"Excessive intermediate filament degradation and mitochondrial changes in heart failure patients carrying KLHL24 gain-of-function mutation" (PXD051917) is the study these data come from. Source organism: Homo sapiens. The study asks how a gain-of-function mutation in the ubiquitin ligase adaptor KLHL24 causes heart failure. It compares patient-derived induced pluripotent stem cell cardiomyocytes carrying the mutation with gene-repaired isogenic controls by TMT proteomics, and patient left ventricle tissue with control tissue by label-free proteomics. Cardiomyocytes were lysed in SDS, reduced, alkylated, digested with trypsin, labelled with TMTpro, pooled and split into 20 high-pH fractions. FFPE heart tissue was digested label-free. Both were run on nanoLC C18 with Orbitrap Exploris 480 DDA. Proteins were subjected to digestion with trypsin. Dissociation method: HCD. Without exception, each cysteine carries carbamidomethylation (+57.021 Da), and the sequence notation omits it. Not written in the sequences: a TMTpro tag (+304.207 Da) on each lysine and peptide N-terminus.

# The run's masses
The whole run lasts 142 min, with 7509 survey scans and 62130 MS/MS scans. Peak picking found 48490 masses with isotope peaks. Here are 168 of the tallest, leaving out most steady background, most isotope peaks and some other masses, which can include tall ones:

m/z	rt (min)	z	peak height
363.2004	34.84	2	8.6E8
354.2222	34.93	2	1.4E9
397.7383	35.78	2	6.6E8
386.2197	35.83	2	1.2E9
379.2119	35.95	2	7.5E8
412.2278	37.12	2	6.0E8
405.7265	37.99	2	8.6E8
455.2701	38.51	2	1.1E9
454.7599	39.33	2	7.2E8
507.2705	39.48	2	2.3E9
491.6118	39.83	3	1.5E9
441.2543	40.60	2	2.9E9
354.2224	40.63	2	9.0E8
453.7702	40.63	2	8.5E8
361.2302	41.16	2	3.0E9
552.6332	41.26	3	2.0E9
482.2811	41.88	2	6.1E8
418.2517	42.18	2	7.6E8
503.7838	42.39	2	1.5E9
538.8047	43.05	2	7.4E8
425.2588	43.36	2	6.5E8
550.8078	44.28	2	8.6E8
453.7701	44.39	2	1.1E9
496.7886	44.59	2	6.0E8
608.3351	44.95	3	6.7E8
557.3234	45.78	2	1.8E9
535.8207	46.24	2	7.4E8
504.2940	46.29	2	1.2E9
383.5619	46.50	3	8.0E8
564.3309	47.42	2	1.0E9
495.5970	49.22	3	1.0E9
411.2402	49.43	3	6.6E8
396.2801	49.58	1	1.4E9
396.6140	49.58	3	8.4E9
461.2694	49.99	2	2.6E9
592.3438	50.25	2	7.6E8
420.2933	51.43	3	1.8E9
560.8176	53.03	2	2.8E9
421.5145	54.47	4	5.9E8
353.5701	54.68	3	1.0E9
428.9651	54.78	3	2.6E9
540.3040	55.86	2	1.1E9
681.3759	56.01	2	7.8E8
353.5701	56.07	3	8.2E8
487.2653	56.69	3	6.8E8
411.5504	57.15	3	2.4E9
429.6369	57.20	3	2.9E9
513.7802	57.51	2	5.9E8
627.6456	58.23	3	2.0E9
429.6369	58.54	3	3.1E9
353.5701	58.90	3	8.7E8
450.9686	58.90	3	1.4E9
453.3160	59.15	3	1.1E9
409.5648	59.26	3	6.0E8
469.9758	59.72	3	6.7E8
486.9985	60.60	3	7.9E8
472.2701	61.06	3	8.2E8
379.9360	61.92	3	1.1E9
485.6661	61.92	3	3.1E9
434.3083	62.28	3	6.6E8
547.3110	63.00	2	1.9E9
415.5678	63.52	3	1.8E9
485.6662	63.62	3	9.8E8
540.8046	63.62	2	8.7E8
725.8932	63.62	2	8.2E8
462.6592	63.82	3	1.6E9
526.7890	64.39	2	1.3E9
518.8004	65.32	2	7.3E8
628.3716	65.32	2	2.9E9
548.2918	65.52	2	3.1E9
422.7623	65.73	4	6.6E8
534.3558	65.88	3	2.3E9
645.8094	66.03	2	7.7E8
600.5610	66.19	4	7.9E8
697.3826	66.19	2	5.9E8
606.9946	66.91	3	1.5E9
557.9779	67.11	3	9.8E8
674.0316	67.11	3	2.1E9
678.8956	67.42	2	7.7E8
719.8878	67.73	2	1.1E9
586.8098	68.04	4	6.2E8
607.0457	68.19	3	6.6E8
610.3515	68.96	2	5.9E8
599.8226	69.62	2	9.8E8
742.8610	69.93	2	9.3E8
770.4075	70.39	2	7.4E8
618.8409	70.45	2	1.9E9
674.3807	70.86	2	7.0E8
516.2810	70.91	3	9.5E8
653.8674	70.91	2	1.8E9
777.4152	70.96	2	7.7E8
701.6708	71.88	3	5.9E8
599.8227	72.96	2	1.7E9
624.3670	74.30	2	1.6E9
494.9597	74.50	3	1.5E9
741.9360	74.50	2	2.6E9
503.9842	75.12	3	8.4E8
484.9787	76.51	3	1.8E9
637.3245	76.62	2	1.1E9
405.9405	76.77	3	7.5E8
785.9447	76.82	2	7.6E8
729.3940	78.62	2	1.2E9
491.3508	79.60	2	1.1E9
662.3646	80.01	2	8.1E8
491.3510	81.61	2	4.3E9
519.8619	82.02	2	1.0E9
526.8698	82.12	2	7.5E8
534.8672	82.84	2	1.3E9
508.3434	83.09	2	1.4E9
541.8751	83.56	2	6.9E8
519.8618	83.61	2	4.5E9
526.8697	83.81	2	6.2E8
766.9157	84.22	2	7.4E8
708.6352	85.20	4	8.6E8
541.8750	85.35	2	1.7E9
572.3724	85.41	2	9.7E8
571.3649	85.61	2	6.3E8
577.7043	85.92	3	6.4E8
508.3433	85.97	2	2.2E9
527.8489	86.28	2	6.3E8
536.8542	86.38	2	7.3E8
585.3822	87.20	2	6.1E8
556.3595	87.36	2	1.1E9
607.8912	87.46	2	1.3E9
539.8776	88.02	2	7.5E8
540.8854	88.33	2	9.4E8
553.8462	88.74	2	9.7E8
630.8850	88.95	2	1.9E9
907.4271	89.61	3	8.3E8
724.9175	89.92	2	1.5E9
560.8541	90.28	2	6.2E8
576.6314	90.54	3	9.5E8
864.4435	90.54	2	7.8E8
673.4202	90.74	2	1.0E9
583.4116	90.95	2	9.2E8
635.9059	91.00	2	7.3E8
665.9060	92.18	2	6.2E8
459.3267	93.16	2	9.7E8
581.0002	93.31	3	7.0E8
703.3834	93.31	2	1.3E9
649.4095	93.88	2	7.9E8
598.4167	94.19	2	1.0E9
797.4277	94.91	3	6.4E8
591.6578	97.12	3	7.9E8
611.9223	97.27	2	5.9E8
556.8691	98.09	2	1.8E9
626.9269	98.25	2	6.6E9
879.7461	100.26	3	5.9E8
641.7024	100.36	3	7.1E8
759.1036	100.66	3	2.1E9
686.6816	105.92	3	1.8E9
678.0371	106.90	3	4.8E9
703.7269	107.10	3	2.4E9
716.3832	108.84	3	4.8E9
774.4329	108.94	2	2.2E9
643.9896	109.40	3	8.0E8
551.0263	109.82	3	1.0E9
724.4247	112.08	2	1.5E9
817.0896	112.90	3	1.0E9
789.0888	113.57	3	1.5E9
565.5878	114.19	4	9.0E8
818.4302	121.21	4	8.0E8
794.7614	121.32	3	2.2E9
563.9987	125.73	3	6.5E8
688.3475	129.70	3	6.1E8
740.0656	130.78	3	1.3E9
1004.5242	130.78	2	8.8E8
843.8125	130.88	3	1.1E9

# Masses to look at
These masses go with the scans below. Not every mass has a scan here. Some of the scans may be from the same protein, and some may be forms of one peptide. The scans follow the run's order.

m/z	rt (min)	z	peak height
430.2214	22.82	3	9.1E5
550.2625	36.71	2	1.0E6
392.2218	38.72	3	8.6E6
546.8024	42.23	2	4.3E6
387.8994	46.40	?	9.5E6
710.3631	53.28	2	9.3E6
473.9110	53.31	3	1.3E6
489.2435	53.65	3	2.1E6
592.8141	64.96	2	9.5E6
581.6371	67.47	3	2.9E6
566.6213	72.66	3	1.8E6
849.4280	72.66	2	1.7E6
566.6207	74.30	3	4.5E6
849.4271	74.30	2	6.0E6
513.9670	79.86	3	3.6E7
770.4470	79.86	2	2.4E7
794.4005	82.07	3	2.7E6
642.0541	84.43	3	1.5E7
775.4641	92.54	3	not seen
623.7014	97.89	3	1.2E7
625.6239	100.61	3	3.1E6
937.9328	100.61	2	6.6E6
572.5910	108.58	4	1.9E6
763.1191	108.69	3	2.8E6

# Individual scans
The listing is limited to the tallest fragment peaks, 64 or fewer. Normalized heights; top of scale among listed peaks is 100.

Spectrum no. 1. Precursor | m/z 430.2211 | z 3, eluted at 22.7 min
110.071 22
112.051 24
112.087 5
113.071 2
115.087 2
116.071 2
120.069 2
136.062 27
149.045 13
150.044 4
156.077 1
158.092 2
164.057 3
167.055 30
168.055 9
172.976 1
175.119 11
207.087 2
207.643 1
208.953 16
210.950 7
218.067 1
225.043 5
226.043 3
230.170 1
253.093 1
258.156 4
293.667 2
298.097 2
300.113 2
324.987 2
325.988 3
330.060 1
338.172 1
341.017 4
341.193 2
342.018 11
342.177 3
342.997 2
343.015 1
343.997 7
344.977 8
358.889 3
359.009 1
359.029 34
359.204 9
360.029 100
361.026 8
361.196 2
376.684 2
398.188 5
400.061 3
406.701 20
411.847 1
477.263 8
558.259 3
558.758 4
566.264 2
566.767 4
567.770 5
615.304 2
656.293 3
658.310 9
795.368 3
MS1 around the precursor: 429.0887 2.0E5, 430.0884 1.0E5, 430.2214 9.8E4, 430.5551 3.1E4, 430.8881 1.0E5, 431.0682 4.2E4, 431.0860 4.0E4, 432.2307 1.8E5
Leading candidate: GDHCRPSR (99%)
Ion assignments: 175.12 y1, 359.20 y3, 258.16 y4^2+, 338.17 y5^2+, 406.70 y6^2+, 477.26 b2, 158.09 y1-17, 341.19 y3-18, 342.18 y3-17, 658.31 y5-17, 795.37 y6-17, 398.19 y6-17^2+, 110.07 H immonium, 112.09 R-17 immonium

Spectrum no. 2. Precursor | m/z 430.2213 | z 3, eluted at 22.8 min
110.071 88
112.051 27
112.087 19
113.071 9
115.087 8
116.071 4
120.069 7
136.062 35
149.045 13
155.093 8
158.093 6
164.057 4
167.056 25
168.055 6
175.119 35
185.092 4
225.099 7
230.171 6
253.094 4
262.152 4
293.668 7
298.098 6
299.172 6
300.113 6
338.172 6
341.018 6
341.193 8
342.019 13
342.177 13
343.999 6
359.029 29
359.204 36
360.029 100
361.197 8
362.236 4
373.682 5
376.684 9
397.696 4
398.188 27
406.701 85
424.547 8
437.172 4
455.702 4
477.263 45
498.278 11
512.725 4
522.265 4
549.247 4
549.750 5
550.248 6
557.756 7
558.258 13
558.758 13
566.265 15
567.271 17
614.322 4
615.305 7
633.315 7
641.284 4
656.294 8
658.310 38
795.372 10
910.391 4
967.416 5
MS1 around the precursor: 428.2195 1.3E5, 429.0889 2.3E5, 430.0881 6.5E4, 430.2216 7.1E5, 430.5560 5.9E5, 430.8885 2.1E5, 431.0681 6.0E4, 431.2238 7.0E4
Same precursor as scan 1 and at about the same time. Recurring here: that scan's b2, y1, y3, y5^2+ and y6^2+.
Leading candidate: GDHCRPSR (99%)
Ion assignments: 175.12 y1, 262.15 y2, 359.20 y3, 338.17 y5^2+, 406.70 y6^2+, 362.24 b1, 477.26 b2, 614.32 b3, 158.09 y1-17, 341.19 y3-18, 342.18 y3-17, 498.28 y4-17, 658.31 y5-17, 795.37 y6-17, 397.70 y6-18^2+, 398.19 y6-17^2+, 910.39 y7-17, 455.70 y7-17^2+, 424.55 precursor-17^3+, 185.09 int PS, 225.10 int DH-28, 253.09 int DH, 298.10 int HC, 110.07 H immonium, 112.09 R-17 immonium

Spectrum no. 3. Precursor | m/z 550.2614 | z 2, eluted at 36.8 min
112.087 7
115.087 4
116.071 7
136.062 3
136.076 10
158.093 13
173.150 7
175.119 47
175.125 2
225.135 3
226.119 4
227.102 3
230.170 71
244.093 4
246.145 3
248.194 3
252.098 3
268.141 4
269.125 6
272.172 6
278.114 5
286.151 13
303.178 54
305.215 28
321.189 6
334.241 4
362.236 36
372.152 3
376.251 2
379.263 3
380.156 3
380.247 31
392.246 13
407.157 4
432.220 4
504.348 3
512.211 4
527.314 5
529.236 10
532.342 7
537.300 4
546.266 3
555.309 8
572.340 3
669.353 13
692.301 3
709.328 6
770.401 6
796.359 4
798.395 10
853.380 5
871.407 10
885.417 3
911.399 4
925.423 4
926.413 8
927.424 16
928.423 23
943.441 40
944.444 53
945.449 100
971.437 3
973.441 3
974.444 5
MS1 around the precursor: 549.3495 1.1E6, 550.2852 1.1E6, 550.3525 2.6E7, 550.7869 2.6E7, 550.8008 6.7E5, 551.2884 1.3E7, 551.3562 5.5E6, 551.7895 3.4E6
Leading candidate: unassigned

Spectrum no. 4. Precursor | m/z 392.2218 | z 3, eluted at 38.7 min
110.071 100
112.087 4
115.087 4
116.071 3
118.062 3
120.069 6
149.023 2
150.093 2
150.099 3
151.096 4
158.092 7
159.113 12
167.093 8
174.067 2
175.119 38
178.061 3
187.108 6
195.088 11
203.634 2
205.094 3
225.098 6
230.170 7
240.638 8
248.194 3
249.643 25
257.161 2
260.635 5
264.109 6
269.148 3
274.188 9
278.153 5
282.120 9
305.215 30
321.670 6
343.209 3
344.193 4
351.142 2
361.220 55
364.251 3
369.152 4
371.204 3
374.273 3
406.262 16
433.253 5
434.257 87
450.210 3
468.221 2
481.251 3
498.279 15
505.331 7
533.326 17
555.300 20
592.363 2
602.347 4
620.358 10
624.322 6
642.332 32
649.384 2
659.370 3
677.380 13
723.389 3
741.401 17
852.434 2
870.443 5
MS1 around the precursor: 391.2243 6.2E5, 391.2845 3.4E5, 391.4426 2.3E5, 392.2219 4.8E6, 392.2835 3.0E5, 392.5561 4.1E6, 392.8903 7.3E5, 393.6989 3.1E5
Leading candidate: EVSGHSVR (99%)
Ion assignments: 175.12 y1, 274.19 y2, 361.22 y3, 498.28 y4, 249.64 y4^2+, 555.30 y5, 278.15 y5^2+, 642.33 y6, 321.67 y6^2+, 741.40 y7, 371.20 y7^2+, 434.26 b1, 533.33 b2, 620.36 b3, 677.38 b4, 158.09 y1-17, 257.16 y2-17, 343.21 y3-18, 344.19 y3-17, 481.25 y4-17, 240.64 y4-18^2+, 269.15 y5-18^2+, 624.32 y6-18, 723.39 y7-18, 602.35 b3-18, 659.37 b4-18, 406.26 a1, 505.33 a2, 592.36 a3, 649.38 a4, 159.11 int VS-28, 167.09 int GH-28, 187.11 int VS, 195.09 int GH, 225.10 int HS, 264.11 int SGH-18, 282.12 int SGH, 369.15 int SGHS, 110.07 H immonium, 112.09 R-17 immonium, 305.22 cleaved tag

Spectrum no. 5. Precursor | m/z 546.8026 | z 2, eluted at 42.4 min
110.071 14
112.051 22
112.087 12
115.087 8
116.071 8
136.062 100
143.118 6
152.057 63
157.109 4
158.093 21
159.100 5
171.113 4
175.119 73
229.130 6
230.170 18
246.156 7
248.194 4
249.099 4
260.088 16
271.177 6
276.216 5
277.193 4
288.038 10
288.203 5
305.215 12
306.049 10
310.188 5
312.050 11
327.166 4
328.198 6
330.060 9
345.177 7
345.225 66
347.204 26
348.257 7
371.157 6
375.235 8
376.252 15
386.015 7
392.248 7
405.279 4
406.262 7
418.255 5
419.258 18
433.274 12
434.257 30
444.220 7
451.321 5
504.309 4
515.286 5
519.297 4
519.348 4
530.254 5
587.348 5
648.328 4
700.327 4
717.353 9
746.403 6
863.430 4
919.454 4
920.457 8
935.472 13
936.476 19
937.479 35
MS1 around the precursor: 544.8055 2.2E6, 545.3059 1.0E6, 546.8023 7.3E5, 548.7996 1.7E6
Leading candidate: APSADTAR (95%)
Ion assignments: 175.12 y1, 246.16 y2, 347.20 y3, 717.35 y7, 376.25 b1, 746.40 b5, 157.11 y1-18, 158.09 y1-17, 229.13 y2-17, 444.22 y4-18, 700.33 y7-17, 348.26 a1, 371.16 int PSAD, 112.09 R-17 immonium, 305.22 cleaved tag

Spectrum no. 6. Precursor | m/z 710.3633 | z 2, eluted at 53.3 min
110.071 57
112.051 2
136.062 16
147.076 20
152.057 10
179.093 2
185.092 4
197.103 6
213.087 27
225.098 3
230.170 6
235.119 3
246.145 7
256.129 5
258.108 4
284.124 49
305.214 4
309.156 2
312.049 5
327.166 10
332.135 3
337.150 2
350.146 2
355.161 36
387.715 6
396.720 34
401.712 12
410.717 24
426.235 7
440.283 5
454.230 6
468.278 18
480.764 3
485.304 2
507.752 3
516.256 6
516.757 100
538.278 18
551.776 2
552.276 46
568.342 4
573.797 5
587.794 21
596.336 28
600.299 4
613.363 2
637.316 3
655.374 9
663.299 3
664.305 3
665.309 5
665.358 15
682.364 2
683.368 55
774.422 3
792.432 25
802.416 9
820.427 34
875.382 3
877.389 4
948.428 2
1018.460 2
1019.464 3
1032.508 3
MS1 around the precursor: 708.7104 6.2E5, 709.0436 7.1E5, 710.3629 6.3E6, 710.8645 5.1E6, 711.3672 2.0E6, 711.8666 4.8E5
Leading candidate: YQSHPDAAVQ (99%)
Ion assignments: 147.08 y1, 246.15 y2, 600.30 y6, 468.28 b1, 596.34 b2, 683.37 b3, 820.43 b4, 1032.51 b6, 516.76 b6^2+, 552.28 b7^2+, 587.79 b8^2+, 665.36 b3-18, 802.42 b4-18, 507.75 b6-18^2+, 440.28 a1, 568.34 a2, 655.37 a3, 792.43 a4, 185.09 int PD-28, 197.10 int SH-28, 213.09 int PD, 225.10 int SH, 235.12 int HP, 258.11 int DAA, 284.12 int PDA, 350.15 int HPD, 355.16 int PDAA, 454.23 int PDAAV, 110.07 H immonium, 305.21 cleaved tag

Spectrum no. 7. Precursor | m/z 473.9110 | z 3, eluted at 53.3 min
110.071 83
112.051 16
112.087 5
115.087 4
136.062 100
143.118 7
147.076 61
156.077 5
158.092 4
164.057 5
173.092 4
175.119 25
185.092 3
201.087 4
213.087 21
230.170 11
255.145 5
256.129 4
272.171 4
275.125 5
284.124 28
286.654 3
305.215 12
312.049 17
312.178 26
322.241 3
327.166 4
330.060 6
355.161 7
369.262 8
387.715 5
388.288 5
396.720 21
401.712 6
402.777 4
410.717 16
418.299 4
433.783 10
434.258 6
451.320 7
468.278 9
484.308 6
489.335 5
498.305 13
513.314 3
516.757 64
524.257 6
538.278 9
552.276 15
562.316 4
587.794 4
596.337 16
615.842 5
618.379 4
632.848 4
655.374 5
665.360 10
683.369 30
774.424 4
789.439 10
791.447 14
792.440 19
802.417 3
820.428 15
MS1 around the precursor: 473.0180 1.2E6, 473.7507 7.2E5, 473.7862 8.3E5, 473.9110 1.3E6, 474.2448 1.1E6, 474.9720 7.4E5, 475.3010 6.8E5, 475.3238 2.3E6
The same neutral mass as scan 6, in a different charge state and at about the same time. The peaks in common include scan 6's b1, b2, b3, b4, b6^2+, b7^2+, b8^2+ and y1.
Leading candidate: YQSHPDAAVQ (99%)
Ion assignments: 147.08 y1, 468.28 b1, 596.34 b2, 683.37 b3, 820.43 b4, 410.72 b4^2+, 516.76 b6^2+, 552.28 b7^2+, 587.79 b8^2+, 665.36 b3-18, 802.42 b4-18, 401.71 b4-18^2+, 655.37 a3, 284.12 int PDA, 355.16 int PDAA, 110.07 H immonium, 305.22 cleaved tag

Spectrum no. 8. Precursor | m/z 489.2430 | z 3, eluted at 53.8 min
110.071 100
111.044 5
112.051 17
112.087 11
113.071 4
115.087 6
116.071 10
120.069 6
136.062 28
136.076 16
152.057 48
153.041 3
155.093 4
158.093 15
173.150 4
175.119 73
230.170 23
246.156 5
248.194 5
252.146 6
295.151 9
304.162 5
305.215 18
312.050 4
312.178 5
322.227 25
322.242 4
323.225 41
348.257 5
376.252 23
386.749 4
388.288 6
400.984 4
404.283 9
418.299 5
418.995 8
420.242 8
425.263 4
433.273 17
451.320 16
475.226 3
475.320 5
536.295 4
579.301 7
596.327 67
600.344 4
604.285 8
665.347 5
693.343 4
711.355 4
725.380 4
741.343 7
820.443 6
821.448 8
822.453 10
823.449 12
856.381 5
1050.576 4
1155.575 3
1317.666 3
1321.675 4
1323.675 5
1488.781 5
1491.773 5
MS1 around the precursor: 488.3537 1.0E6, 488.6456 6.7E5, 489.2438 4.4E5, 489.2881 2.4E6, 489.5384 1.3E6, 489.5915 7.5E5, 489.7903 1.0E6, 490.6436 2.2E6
Leading candidate: QYEHDQWR (98%)
Ion assignments: 175.12 y1, 604.29 y4, 741.34 y5, 433.27 b1, 725.38 b3, 158.09 y1-17, 110.07 H immonium, 112.09 R-17 immonium, 136.08 Y immonium, 305.22 cleaved tag

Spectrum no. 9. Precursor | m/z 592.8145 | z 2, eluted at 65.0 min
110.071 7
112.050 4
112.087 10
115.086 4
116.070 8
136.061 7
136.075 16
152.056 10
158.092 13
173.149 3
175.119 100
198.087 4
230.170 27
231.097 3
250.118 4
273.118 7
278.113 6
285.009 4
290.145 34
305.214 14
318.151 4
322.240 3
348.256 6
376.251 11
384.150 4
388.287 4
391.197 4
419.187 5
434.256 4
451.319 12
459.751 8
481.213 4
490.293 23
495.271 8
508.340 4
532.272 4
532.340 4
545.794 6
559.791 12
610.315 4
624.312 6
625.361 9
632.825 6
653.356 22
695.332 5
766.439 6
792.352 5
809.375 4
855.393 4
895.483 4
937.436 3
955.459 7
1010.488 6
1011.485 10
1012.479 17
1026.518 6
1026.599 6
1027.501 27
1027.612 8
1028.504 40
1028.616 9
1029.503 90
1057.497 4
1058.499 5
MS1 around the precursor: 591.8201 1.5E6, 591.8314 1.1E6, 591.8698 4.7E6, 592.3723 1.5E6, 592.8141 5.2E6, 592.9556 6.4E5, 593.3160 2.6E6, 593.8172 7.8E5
Leading candidate: ANYLEDR (99%)
Ion assignments: 175.12 y1, 290.15 y2, 419.19 y3, 532.27 y4, 695.33 y5, 809.38 y6, 376.25 b1, 490.29 b2, 653.36 b3, 766.44 b4, 895.48 b5, 158.09 y1-17, 273.12 y2-17, 792.35 y6-17, 348.26 a1, 625.36 a3, 391.20 int NYL, 112.09 R-17 immonium, 136.08 Y immonium, 305.21 cleaved tag

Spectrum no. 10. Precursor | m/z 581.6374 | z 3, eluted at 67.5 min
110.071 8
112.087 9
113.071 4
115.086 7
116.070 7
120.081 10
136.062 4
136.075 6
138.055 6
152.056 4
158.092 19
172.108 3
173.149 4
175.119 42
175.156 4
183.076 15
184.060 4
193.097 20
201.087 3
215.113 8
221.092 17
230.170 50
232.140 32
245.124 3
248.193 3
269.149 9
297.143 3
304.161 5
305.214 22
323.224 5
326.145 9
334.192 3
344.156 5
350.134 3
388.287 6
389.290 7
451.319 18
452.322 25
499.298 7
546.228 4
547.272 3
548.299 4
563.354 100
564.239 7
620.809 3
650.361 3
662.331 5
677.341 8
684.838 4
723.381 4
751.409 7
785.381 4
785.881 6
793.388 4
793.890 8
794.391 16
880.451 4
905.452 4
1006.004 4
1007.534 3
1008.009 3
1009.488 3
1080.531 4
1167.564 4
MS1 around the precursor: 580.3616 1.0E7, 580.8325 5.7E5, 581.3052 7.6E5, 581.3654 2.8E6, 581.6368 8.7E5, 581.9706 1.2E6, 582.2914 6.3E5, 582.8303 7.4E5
Leading candidate: DRSAEETFQLSR (99%)
Ion assignments: 175.12 y1, 650.36 y5, 751.41 y6, 880.45 y7, 1009.49 y8, 1080.53 y9, 1167.56 y10, 662.33 y11^2+, 547.27 b7^2+, 620.81 b8^2+, 684.84 b9^2+, 158.09 y1-17, 245.12 y2-17, 112.09 R-17 immonium, 120.08 F immonium, 305.21 cleaved tag

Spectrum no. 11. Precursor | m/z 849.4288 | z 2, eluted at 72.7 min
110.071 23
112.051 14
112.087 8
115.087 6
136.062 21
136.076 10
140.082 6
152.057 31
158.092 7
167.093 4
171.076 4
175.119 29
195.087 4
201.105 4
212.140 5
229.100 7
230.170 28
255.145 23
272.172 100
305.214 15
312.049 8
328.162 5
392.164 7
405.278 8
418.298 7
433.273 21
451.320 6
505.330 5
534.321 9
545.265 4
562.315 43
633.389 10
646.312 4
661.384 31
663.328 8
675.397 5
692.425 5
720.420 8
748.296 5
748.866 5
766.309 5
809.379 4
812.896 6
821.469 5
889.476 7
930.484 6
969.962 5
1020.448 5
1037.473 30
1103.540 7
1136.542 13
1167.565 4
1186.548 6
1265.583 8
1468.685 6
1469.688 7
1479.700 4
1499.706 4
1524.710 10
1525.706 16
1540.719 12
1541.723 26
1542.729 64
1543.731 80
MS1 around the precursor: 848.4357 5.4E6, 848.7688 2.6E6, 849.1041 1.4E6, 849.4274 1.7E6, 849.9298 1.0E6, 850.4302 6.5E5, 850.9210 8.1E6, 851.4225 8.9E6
Leading candidate: QEVPMYTGSEPR (99%)
Ion assignments: 175.12 y1, 272.17 y2, 545.27 y5, 646.31 y6, 809.38 y7, 1037.47 y9, 1136.54 y10, 1265.58 y11, 433.27 b1, 562.32 b2, 661.38 b3, 889.48 b5, 158.09 y1-17, 255.15 y2-17, 1020.45 y9-17, 405.28 a1, 534.32 a2, 633.39 a3, 201.11 int PM-28, 229.10 int PM, 392.16 int PMY, 112.09 R-17 immonium, 136.08 Y immonium, 305.21 cleaved tag

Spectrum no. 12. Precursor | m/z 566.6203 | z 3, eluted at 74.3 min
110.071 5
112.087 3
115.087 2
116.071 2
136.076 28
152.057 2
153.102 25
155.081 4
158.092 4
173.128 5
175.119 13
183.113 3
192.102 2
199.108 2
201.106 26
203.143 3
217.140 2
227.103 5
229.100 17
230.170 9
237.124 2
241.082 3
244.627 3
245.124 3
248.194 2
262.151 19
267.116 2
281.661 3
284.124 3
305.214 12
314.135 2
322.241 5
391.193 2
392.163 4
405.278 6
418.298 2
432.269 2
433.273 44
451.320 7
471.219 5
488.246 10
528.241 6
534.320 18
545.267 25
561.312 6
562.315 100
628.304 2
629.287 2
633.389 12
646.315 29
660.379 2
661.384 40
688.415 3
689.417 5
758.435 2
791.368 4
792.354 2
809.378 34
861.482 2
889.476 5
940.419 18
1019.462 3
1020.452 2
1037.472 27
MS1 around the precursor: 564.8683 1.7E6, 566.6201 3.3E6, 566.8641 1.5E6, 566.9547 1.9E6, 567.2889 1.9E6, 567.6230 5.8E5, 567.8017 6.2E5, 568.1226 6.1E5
Leading candidate: QEVPMYTGPESR (99%)
Ion assignments: 175.12 y1, 262.15 y2, 391.19 y3, 488.25 y4, 244.63 y4^2+, 545.27 y5, 646.32 y6, 809.38 y7, 940.42 y8, 1037.47 y9, 433.27 b1, 562.32 b2, 661.38 b3, 758.44 b4, 889.48 b5, 158.09 y1-17, 245.12 y2-17, 471.22 y4-17, 528.24 y5-17, 628.30 y6-18, 629.29 y6-17, 791.37 y7-18, 792.35 y7-17, 1019.46 y9-18, 1020.45 y9-17, 405.28 a1, 534.32 a2, 633.39 a3, 861.48 a5, 155.08 int GP, 199.11 int PE-28, 201.11 int PM-28, 227.10 int PE, 229.10 int PM, 284.12 int GPE, 314.14 int PES, 392.16 int PMY, 112.09 R-17 immonium, 136.08 Y immonium, 305.21 cleaved tag

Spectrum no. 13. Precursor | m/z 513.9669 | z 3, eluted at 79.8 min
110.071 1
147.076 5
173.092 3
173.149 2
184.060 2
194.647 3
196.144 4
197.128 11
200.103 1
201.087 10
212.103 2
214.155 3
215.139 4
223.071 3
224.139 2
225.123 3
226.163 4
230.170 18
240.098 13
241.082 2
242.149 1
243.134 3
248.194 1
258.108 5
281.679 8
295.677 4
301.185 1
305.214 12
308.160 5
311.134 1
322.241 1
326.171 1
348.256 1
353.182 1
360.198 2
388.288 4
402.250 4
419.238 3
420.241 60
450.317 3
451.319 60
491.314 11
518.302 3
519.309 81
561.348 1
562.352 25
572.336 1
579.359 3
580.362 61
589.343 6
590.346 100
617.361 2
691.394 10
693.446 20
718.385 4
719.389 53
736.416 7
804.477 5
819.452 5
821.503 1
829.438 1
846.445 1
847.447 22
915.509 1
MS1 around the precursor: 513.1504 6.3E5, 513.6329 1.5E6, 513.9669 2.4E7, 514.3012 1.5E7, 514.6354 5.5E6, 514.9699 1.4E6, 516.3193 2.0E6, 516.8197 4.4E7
Leading candidate: DVAEQLEK (99%)
Ion assignments: 451.32 y1, 226.16 y1^2+, 580.36 y2, 693.45 y3, 821.50 y4, 420.24 b1, 519.31 b2, 590.35 b3, 719.39 b4, 847.45 b5, 281.68 y2-18^2+, 804.48 y4-17, 402.25 y4-18^2+, 572.34 b3-18, 829.44 b5-18, 491.31 a2, 562.35 a3, 691.39 a4, 819.45 a5, 173.09 int AE-28, 201.09 int AE, 214.16 int QL-28, 215.14 int LE-28, 225.12 int LE-18, 240.10 int EQ-18, 242.15 int QL, 243.13 int LE, 258.11 int EQ, 305.21 cleaved tag

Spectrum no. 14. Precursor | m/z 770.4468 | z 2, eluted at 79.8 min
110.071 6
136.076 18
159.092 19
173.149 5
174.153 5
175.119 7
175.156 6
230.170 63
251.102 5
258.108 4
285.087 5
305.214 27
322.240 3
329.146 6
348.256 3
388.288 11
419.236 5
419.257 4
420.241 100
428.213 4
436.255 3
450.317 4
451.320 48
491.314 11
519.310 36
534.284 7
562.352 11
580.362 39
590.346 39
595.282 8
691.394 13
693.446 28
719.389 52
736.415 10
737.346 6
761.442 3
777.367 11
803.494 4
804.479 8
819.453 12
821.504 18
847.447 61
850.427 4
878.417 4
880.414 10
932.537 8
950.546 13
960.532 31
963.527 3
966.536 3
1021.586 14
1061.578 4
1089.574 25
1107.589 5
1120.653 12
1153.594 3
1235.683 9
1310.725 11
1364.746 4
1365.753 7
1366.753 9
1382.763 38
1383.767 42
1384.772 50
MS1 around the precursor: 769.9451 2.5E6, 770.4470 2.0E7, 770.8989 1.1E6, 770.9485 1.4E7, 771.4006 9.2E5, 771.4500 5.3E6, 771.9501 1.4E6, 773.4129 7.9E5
The same neutral mass as scan 13, at another charge and at about the same time. Shared peaks include scan 13's b2, b3, b4, b5, y1, y2, y3 and y4.
Leading candidate: DVAEQLEK (99%)
Ion assignments: 451.32 y1, 580.36 y2, 693.45 y3, 821.50 y4, 950.55 y5, 1021.59 y6, 1120.65 y7, 420.24 b1, 519.31 b2, 590.35 b3, 719.39 b4, 847.45 b5, 960.53 b6, 1089.57 b7, 803.49 y4-18, 804.48 y4-17, 932.54 y5-18, 491.31 a2, 562.35 a3, 691.39 a4, 819.45 a5, 1061.58 a7, 761.44 precursor-18^2+, 258.11 int EQ, 329.15 int AEQ, 428.21 int VAEQ, 305.21 cleaved tag

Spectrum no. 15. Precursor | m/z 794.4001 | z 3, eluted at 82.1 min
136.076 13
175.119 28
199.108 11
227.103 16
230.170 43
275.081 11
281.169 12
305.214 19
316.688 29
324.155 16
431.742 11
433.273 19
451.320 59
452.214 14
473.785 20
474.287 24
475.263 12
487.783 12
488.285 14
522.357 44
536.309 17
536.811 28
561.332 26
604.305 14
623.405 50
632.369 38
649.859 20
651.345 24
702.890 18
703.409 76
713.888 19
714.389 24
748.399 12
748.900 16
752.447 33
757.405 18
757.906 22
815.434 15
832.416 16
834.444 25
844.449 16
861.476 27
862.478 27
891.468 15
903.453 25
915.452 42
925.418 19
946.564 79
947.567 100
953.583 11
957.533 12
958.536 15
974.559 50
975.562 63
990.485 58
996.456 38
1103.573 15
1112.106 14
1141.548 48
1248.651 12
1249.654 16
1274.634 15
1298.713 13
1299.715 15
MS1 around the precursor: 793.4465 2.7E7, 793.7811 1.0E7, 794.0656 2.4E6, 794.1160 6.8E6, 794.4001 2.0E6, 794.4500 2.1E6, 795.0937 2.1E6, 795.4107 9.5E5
Leading candidate: unassigned
A peptide near this m/z would explain some peaks: CSVCGGAIMPEPGQEETVR (3+, m/z 794.38): 175.12 y1, 651.35 b3, 915.45 y8, 925.42 b6, 996.46 b7, 1141.55 y10

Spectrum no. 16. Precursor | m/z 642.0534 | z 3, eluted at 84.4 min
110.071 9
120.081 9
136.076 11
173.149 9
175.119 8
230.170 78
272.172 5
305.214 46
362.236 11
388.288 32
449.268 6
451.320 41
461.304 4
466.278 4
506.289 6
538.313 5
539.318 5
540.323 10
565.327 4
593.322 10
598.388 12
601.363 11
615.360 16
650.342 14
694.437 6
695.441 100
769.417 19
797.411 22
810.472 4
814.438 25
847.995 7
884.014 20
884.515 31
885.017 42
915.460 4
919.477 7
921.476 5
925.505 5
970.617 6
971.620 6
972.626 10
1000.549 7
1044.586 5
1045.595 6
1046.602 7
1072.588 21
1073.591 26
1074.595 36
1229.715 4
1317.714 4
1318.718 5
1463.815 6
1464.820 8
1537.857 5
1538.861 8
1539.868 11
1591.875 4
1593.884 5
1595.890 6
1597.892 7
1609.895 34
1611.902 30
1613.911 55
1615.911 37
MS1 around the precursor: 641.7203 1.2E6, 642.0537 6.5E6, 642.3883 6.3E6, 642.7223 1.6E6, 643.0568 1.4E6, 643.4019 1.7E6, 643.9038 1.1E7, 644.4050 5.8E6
Leading candidate: GSGSGFKPFK (99%)
Ion assignments: 451.32 y1, 598.39 y2, 695.44 y3, 362.24 b1, 449.27 b2, 506.29 b3, 593.32 b4, 650.34 b5, 797.41 b6, 1229.72 b7, 615.36 b7^2+, 565.33 a4, 769.42 a6, 120.08 F immonium, 305.21 cleaved tag

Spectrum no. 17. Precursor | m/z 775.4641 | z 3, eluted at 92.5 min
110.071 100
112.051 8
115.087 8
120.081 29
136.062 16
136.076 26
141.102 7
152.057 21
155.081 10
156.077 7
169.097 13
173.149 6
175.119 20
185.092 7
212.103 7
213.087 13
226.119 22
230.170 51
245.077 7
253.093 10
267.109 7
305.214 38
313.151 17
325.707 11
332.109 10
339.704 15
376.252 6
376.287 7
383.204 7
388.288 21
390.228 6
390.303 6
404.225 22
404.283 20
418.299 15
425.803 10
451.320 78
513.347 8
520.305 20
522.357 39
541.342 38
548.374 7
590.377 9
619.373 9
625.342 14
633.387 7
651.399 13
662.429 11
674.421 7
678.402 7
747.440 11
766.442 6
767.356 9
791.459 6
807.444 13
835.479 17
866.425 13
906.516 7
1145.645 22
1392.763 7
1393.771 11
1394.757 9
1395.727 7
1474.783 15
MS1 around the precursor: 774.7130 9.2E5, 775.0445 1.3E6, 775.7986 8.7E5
Leading candidate: LKPTMPAAAPIPQPAGR (90%)
Ion assignments: 175.12 y1, 625.34 y6, 835.48 y8, 906.52 y9, 1145.65 y12, 1474.78 y15, 418.30 b1, 425.80 b2^2+, 590.38 b5^2+, 674.42 b7^2+, 383.20 y4-17, 390.30 a1, 305.21 cleaved tag

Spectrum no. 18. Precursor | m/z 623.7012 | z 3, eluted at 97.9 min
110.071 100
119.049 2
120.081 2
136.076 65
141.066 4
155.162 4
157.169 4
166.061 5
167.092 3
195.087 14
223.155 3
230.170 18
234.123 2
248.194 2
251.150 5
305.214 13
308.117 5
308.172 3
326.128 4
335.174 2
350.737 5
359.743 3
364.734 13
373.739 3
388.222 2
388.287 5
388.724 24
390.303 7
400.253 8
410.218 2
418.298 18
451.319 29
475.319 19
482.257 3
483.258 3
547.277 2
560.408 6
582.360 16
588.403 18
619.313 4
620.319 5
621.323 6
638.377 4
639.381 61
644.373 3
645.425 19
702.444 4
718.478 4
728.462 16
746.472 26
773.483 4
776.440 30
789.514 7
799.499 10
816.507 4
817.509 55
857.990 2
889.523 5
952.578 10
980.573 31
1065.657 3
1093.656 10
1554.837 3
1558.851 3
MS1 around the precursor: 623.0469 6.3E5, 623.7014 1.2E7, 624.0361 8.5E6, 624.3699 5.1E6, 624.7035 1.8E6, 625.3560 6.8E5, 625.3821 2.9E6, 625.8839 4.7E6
Leading candidate: LGLGTAYIHGMK (99%)
Ion assignments: 451.32 y1, 582.36 y2, 639.38 y3, 776.44 y4, 388.72 y4^2+, 889.52 y5, 418.30 b1, 475.32 b2, 588.40 b3, 645.43 b4, 746.47 b5, 817.51 b6, 980.57 b7, 1093.66 b8, 644.37 b10^2+, 728.46 b5-18, 799.50 b6-18, 390.30 a1, 560.41 a3, 718.48 a5, 789.51 a6, 952.58 a7, 1065.66 a8, 167.09 int HG-28, 195.09 int HG, 223.16 int IH-28, 251.15 int IH, 308.17 int IHG, 326.13 int HGM, 110.07 H immonium, 136.08 Y immonium, 305.21 cleaved tag

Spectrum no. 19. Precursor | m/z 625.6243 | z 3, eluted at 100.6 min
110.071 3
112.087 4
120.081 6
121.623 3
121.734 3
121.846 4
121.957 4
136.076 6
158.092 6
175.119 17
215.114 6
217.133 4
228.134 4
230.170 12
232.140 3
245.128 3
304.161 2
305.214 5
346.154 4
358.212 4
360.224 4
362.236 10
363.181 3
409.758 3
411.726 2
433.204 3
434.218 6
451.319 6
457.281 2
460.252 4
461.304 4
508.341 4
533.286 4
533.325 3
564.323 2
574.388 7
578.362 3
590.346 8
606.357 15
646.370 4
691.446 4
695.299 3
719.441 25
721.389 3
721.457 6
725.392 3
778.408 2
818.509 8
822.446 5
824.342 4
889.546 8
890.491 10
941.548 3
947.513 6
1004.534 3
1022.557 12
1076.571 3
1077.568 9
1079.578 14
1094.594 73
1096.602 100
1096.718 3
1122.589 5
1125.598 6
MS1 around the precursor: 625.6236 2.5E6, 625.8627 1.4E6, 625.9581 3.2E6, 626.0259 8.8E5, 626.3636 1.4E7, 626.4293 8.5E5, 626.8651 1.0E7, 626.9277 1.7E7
Leading candidate: LDGMGCLEFDEER (90%)
Ion assignments: 175.12 y1, 304.16 y2, 433.20 y3, 695.30 y5, 824.34 y6, 533.33 b2, 590.35 b3, 721.39 b4, 778.41 b5, 158.09 y1-17, 112.09 R-17 immonium, 120.08 F immonium, 305.21 cleaved tag
Another precursor seems to contribute: GPFLVAMGR (2+, m/z 626.36): 232.14 y2, 363.18 y3, 434.22 y4, 533.29 y5, 606.36 b3, 646.37 y6, 719.44 b4, 818.51 b5, 889.55 b6, 890.49 y8

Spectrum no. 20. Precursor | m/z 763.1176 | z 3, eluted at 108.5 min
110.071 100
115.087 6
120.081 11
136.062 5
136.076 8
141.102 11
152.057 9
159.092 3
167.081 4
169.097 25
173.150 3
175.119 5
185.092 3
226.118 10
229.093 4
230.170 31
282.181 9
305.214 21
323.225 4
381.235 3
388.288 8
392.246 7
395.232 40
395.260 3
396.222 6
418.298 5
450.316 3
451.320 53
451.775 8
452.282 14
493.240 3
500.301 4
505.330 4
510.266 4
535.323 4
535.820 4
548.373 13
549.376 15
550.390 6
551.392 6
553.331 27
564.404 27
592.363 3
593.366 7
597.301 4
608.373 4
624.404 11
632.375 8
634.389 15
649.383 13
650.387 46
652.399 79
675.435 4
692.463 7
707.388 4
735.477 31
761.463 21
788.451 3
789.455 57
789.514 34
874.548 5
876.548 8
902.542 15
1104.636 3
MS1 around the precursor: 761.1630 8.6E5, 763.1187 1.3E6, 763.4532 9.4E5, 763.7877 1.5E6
Leading candidate: FTVHIPALNNSPQLK (99%)
Ion assignments: 451.32 y1, 564.40 y2, 692.46 y3, 789.51 y4, 395.26 y4^2+, 876.55 y5, 1104.64 y7, 452.28 b1, 553.33 b2, 652.40 b3, 789.46 b4, 395.23 b4^2+, 902.54 b5, 451.78 b5^2+, 500.30 b6^2+, 535.82 b7^2+, 592.36 b8^2+, 649.38 b9^2+, 675.44 y3-17, 535.32 b2-18, 634.39 b3-18, 624.40 a3, 761.46 a4, 874.55 a5, 141.10 int PA-28, 167.08 int SP-18, 169.10 int PA, 185.09 int SP, 226.12 int PQ, 229.09 int NN, 282.18 int IPA, 396.22 int PALN, 510.27 int PALNN, 597.30 int PALNNS, 110.07 H immonium, 120.08 F immonium, 305.21 cleaved tag

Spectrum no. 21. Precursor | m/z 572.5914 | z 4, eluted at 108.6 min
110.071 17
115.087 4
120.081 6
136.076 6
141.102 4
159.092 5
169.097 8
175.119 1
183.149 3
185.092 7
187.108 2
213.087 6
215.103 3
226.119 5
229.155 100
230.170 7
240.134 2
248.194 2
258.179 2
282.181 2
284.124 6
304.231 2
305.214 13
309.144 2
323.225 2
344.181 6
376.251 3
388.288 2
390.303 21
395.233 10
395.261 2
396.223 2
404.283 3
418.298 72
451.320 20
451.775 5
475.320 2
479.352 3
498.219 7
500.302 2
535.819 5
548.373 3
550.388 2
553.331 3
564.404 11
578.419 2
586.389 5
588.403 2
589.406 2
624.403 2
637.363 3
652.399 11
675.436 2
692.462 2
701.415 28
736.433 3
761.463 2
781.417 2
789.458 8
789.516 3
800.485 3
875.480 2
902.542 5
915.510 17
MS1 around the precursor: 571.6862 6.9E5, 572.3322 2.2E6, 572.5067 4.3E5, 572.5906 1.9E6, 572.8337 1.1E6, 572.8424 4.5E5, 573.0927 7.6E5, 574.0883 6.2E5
The same neutral mass as scan 20, in a different charge state and at about the same time. Shared peaks include that scan's b5^2+, b6^2+, b7^2+, y1, y2, y3, y4 and y4^2+.
Leading candidate: FTVHIPALNNSPQLK (99%)
Ion assignments: 451.32 y1, 564.40 y2, 692.46 y3, 789.52 y4, 395.26 y4^2+, 553.33 b2, 652.40 b3, 789.46 b4, 395.23 b4^2+, 902.54 b5, 451.78 b5^2+, 500.30 b6^2+, 535.82 b7^2+, 675.44 y3-17, 624.40 a3, 761.46 a4, 282.18 int IPA, 396.22 int PALN, 110.07 H immonium, 120.08 F immonium, 305.21 cleaved tag

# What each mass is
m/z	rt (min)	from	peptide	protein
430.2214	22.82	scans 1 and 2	GDHCRPSR	SLTM
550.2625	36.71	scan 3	not assigned	-
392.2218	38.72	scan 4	EVSGHSVR	SLTM
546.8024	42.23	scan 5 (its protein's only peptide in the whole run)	APSADTAR	SPINDOC (rests on one peptide)
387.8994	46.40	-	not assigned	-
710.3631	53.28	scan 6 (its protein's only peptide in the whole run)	YQSHPDAAVQ	PDPK1 (rests on one peptide)
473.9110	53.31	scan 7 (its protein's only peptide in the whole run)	YQSHPDAAVQ	PDPK1 (rests on one peptide)
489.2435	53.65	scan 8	QYEHDQWR	FAM120B
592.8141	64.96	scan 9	ANYLEDR	STXBP3
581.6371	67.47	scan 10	DRSAEETFQLSR	STXBP3
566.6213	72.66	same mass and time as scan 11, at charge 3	QEVPMYTGSEPR	FAM120B
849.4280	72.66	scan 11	QEVPMYTGSEPR	FAM120B
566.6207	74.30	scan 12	QEVPMYTGPESR	FAM120B
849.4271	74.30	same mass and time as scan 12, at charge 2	QEVPMYTGPESR	FAM120B
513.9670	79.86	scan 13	DVAEQLEK	DPM1
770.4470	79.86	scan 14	DVAEQLEK	DPM1
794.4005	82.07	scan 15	not assigned	-
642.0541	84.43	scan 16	GSGSGFKPFK	SLTM
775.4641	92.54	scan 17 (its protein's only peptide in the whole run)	LKPTMPAAAPIPQPAGR	VPS9D1 (rests on one peptide)
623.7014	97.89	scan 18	LGLGTAYIHGMK	DPM1
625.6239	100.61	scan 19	LDGMGCLEFDEER	CBFB
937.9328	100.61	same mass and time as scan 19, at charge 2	LDGMGCLEFDEER	CBFB
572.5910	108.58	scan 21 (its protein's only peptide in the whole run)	FTVHIPALNNSPQLK	SNX15 (rests on one peptide)
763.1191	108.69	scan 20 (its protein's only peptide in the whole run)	FTVHIPALNNSPQLK	SNX15 (rests on one peptide)

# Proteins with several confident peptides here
- Scans 1, 2, 4 and 16: 3 peptides of SAFB-like transcription modulator (SLTM, Q9NWH9). These scans cover residues 565-572, 907-914 and 1018-1027 of its 1034 residues.
- Scans 8, 11 and 12: 3 peptides of Constitutive coactivator of peroxisome proliferator-activated receptor gamma (FAM120B, Q96EK7). These scans cover residues 447-470 and 901-908 of its 910 residues.
- Scans 9 and 10: 2 peptides of Syntaxin-binding protein 3 (STXBP3, O00186). These scans cover residues 462-473 and 519-525 of its 592 residues.
- Scans 13, 14 and 18: 2 peptides of Dolichol-phosphate mannosyltransferase subunit 1 (DPM1, O60762). These scans cover residues 73-80 and 96-107 of its 260 residues.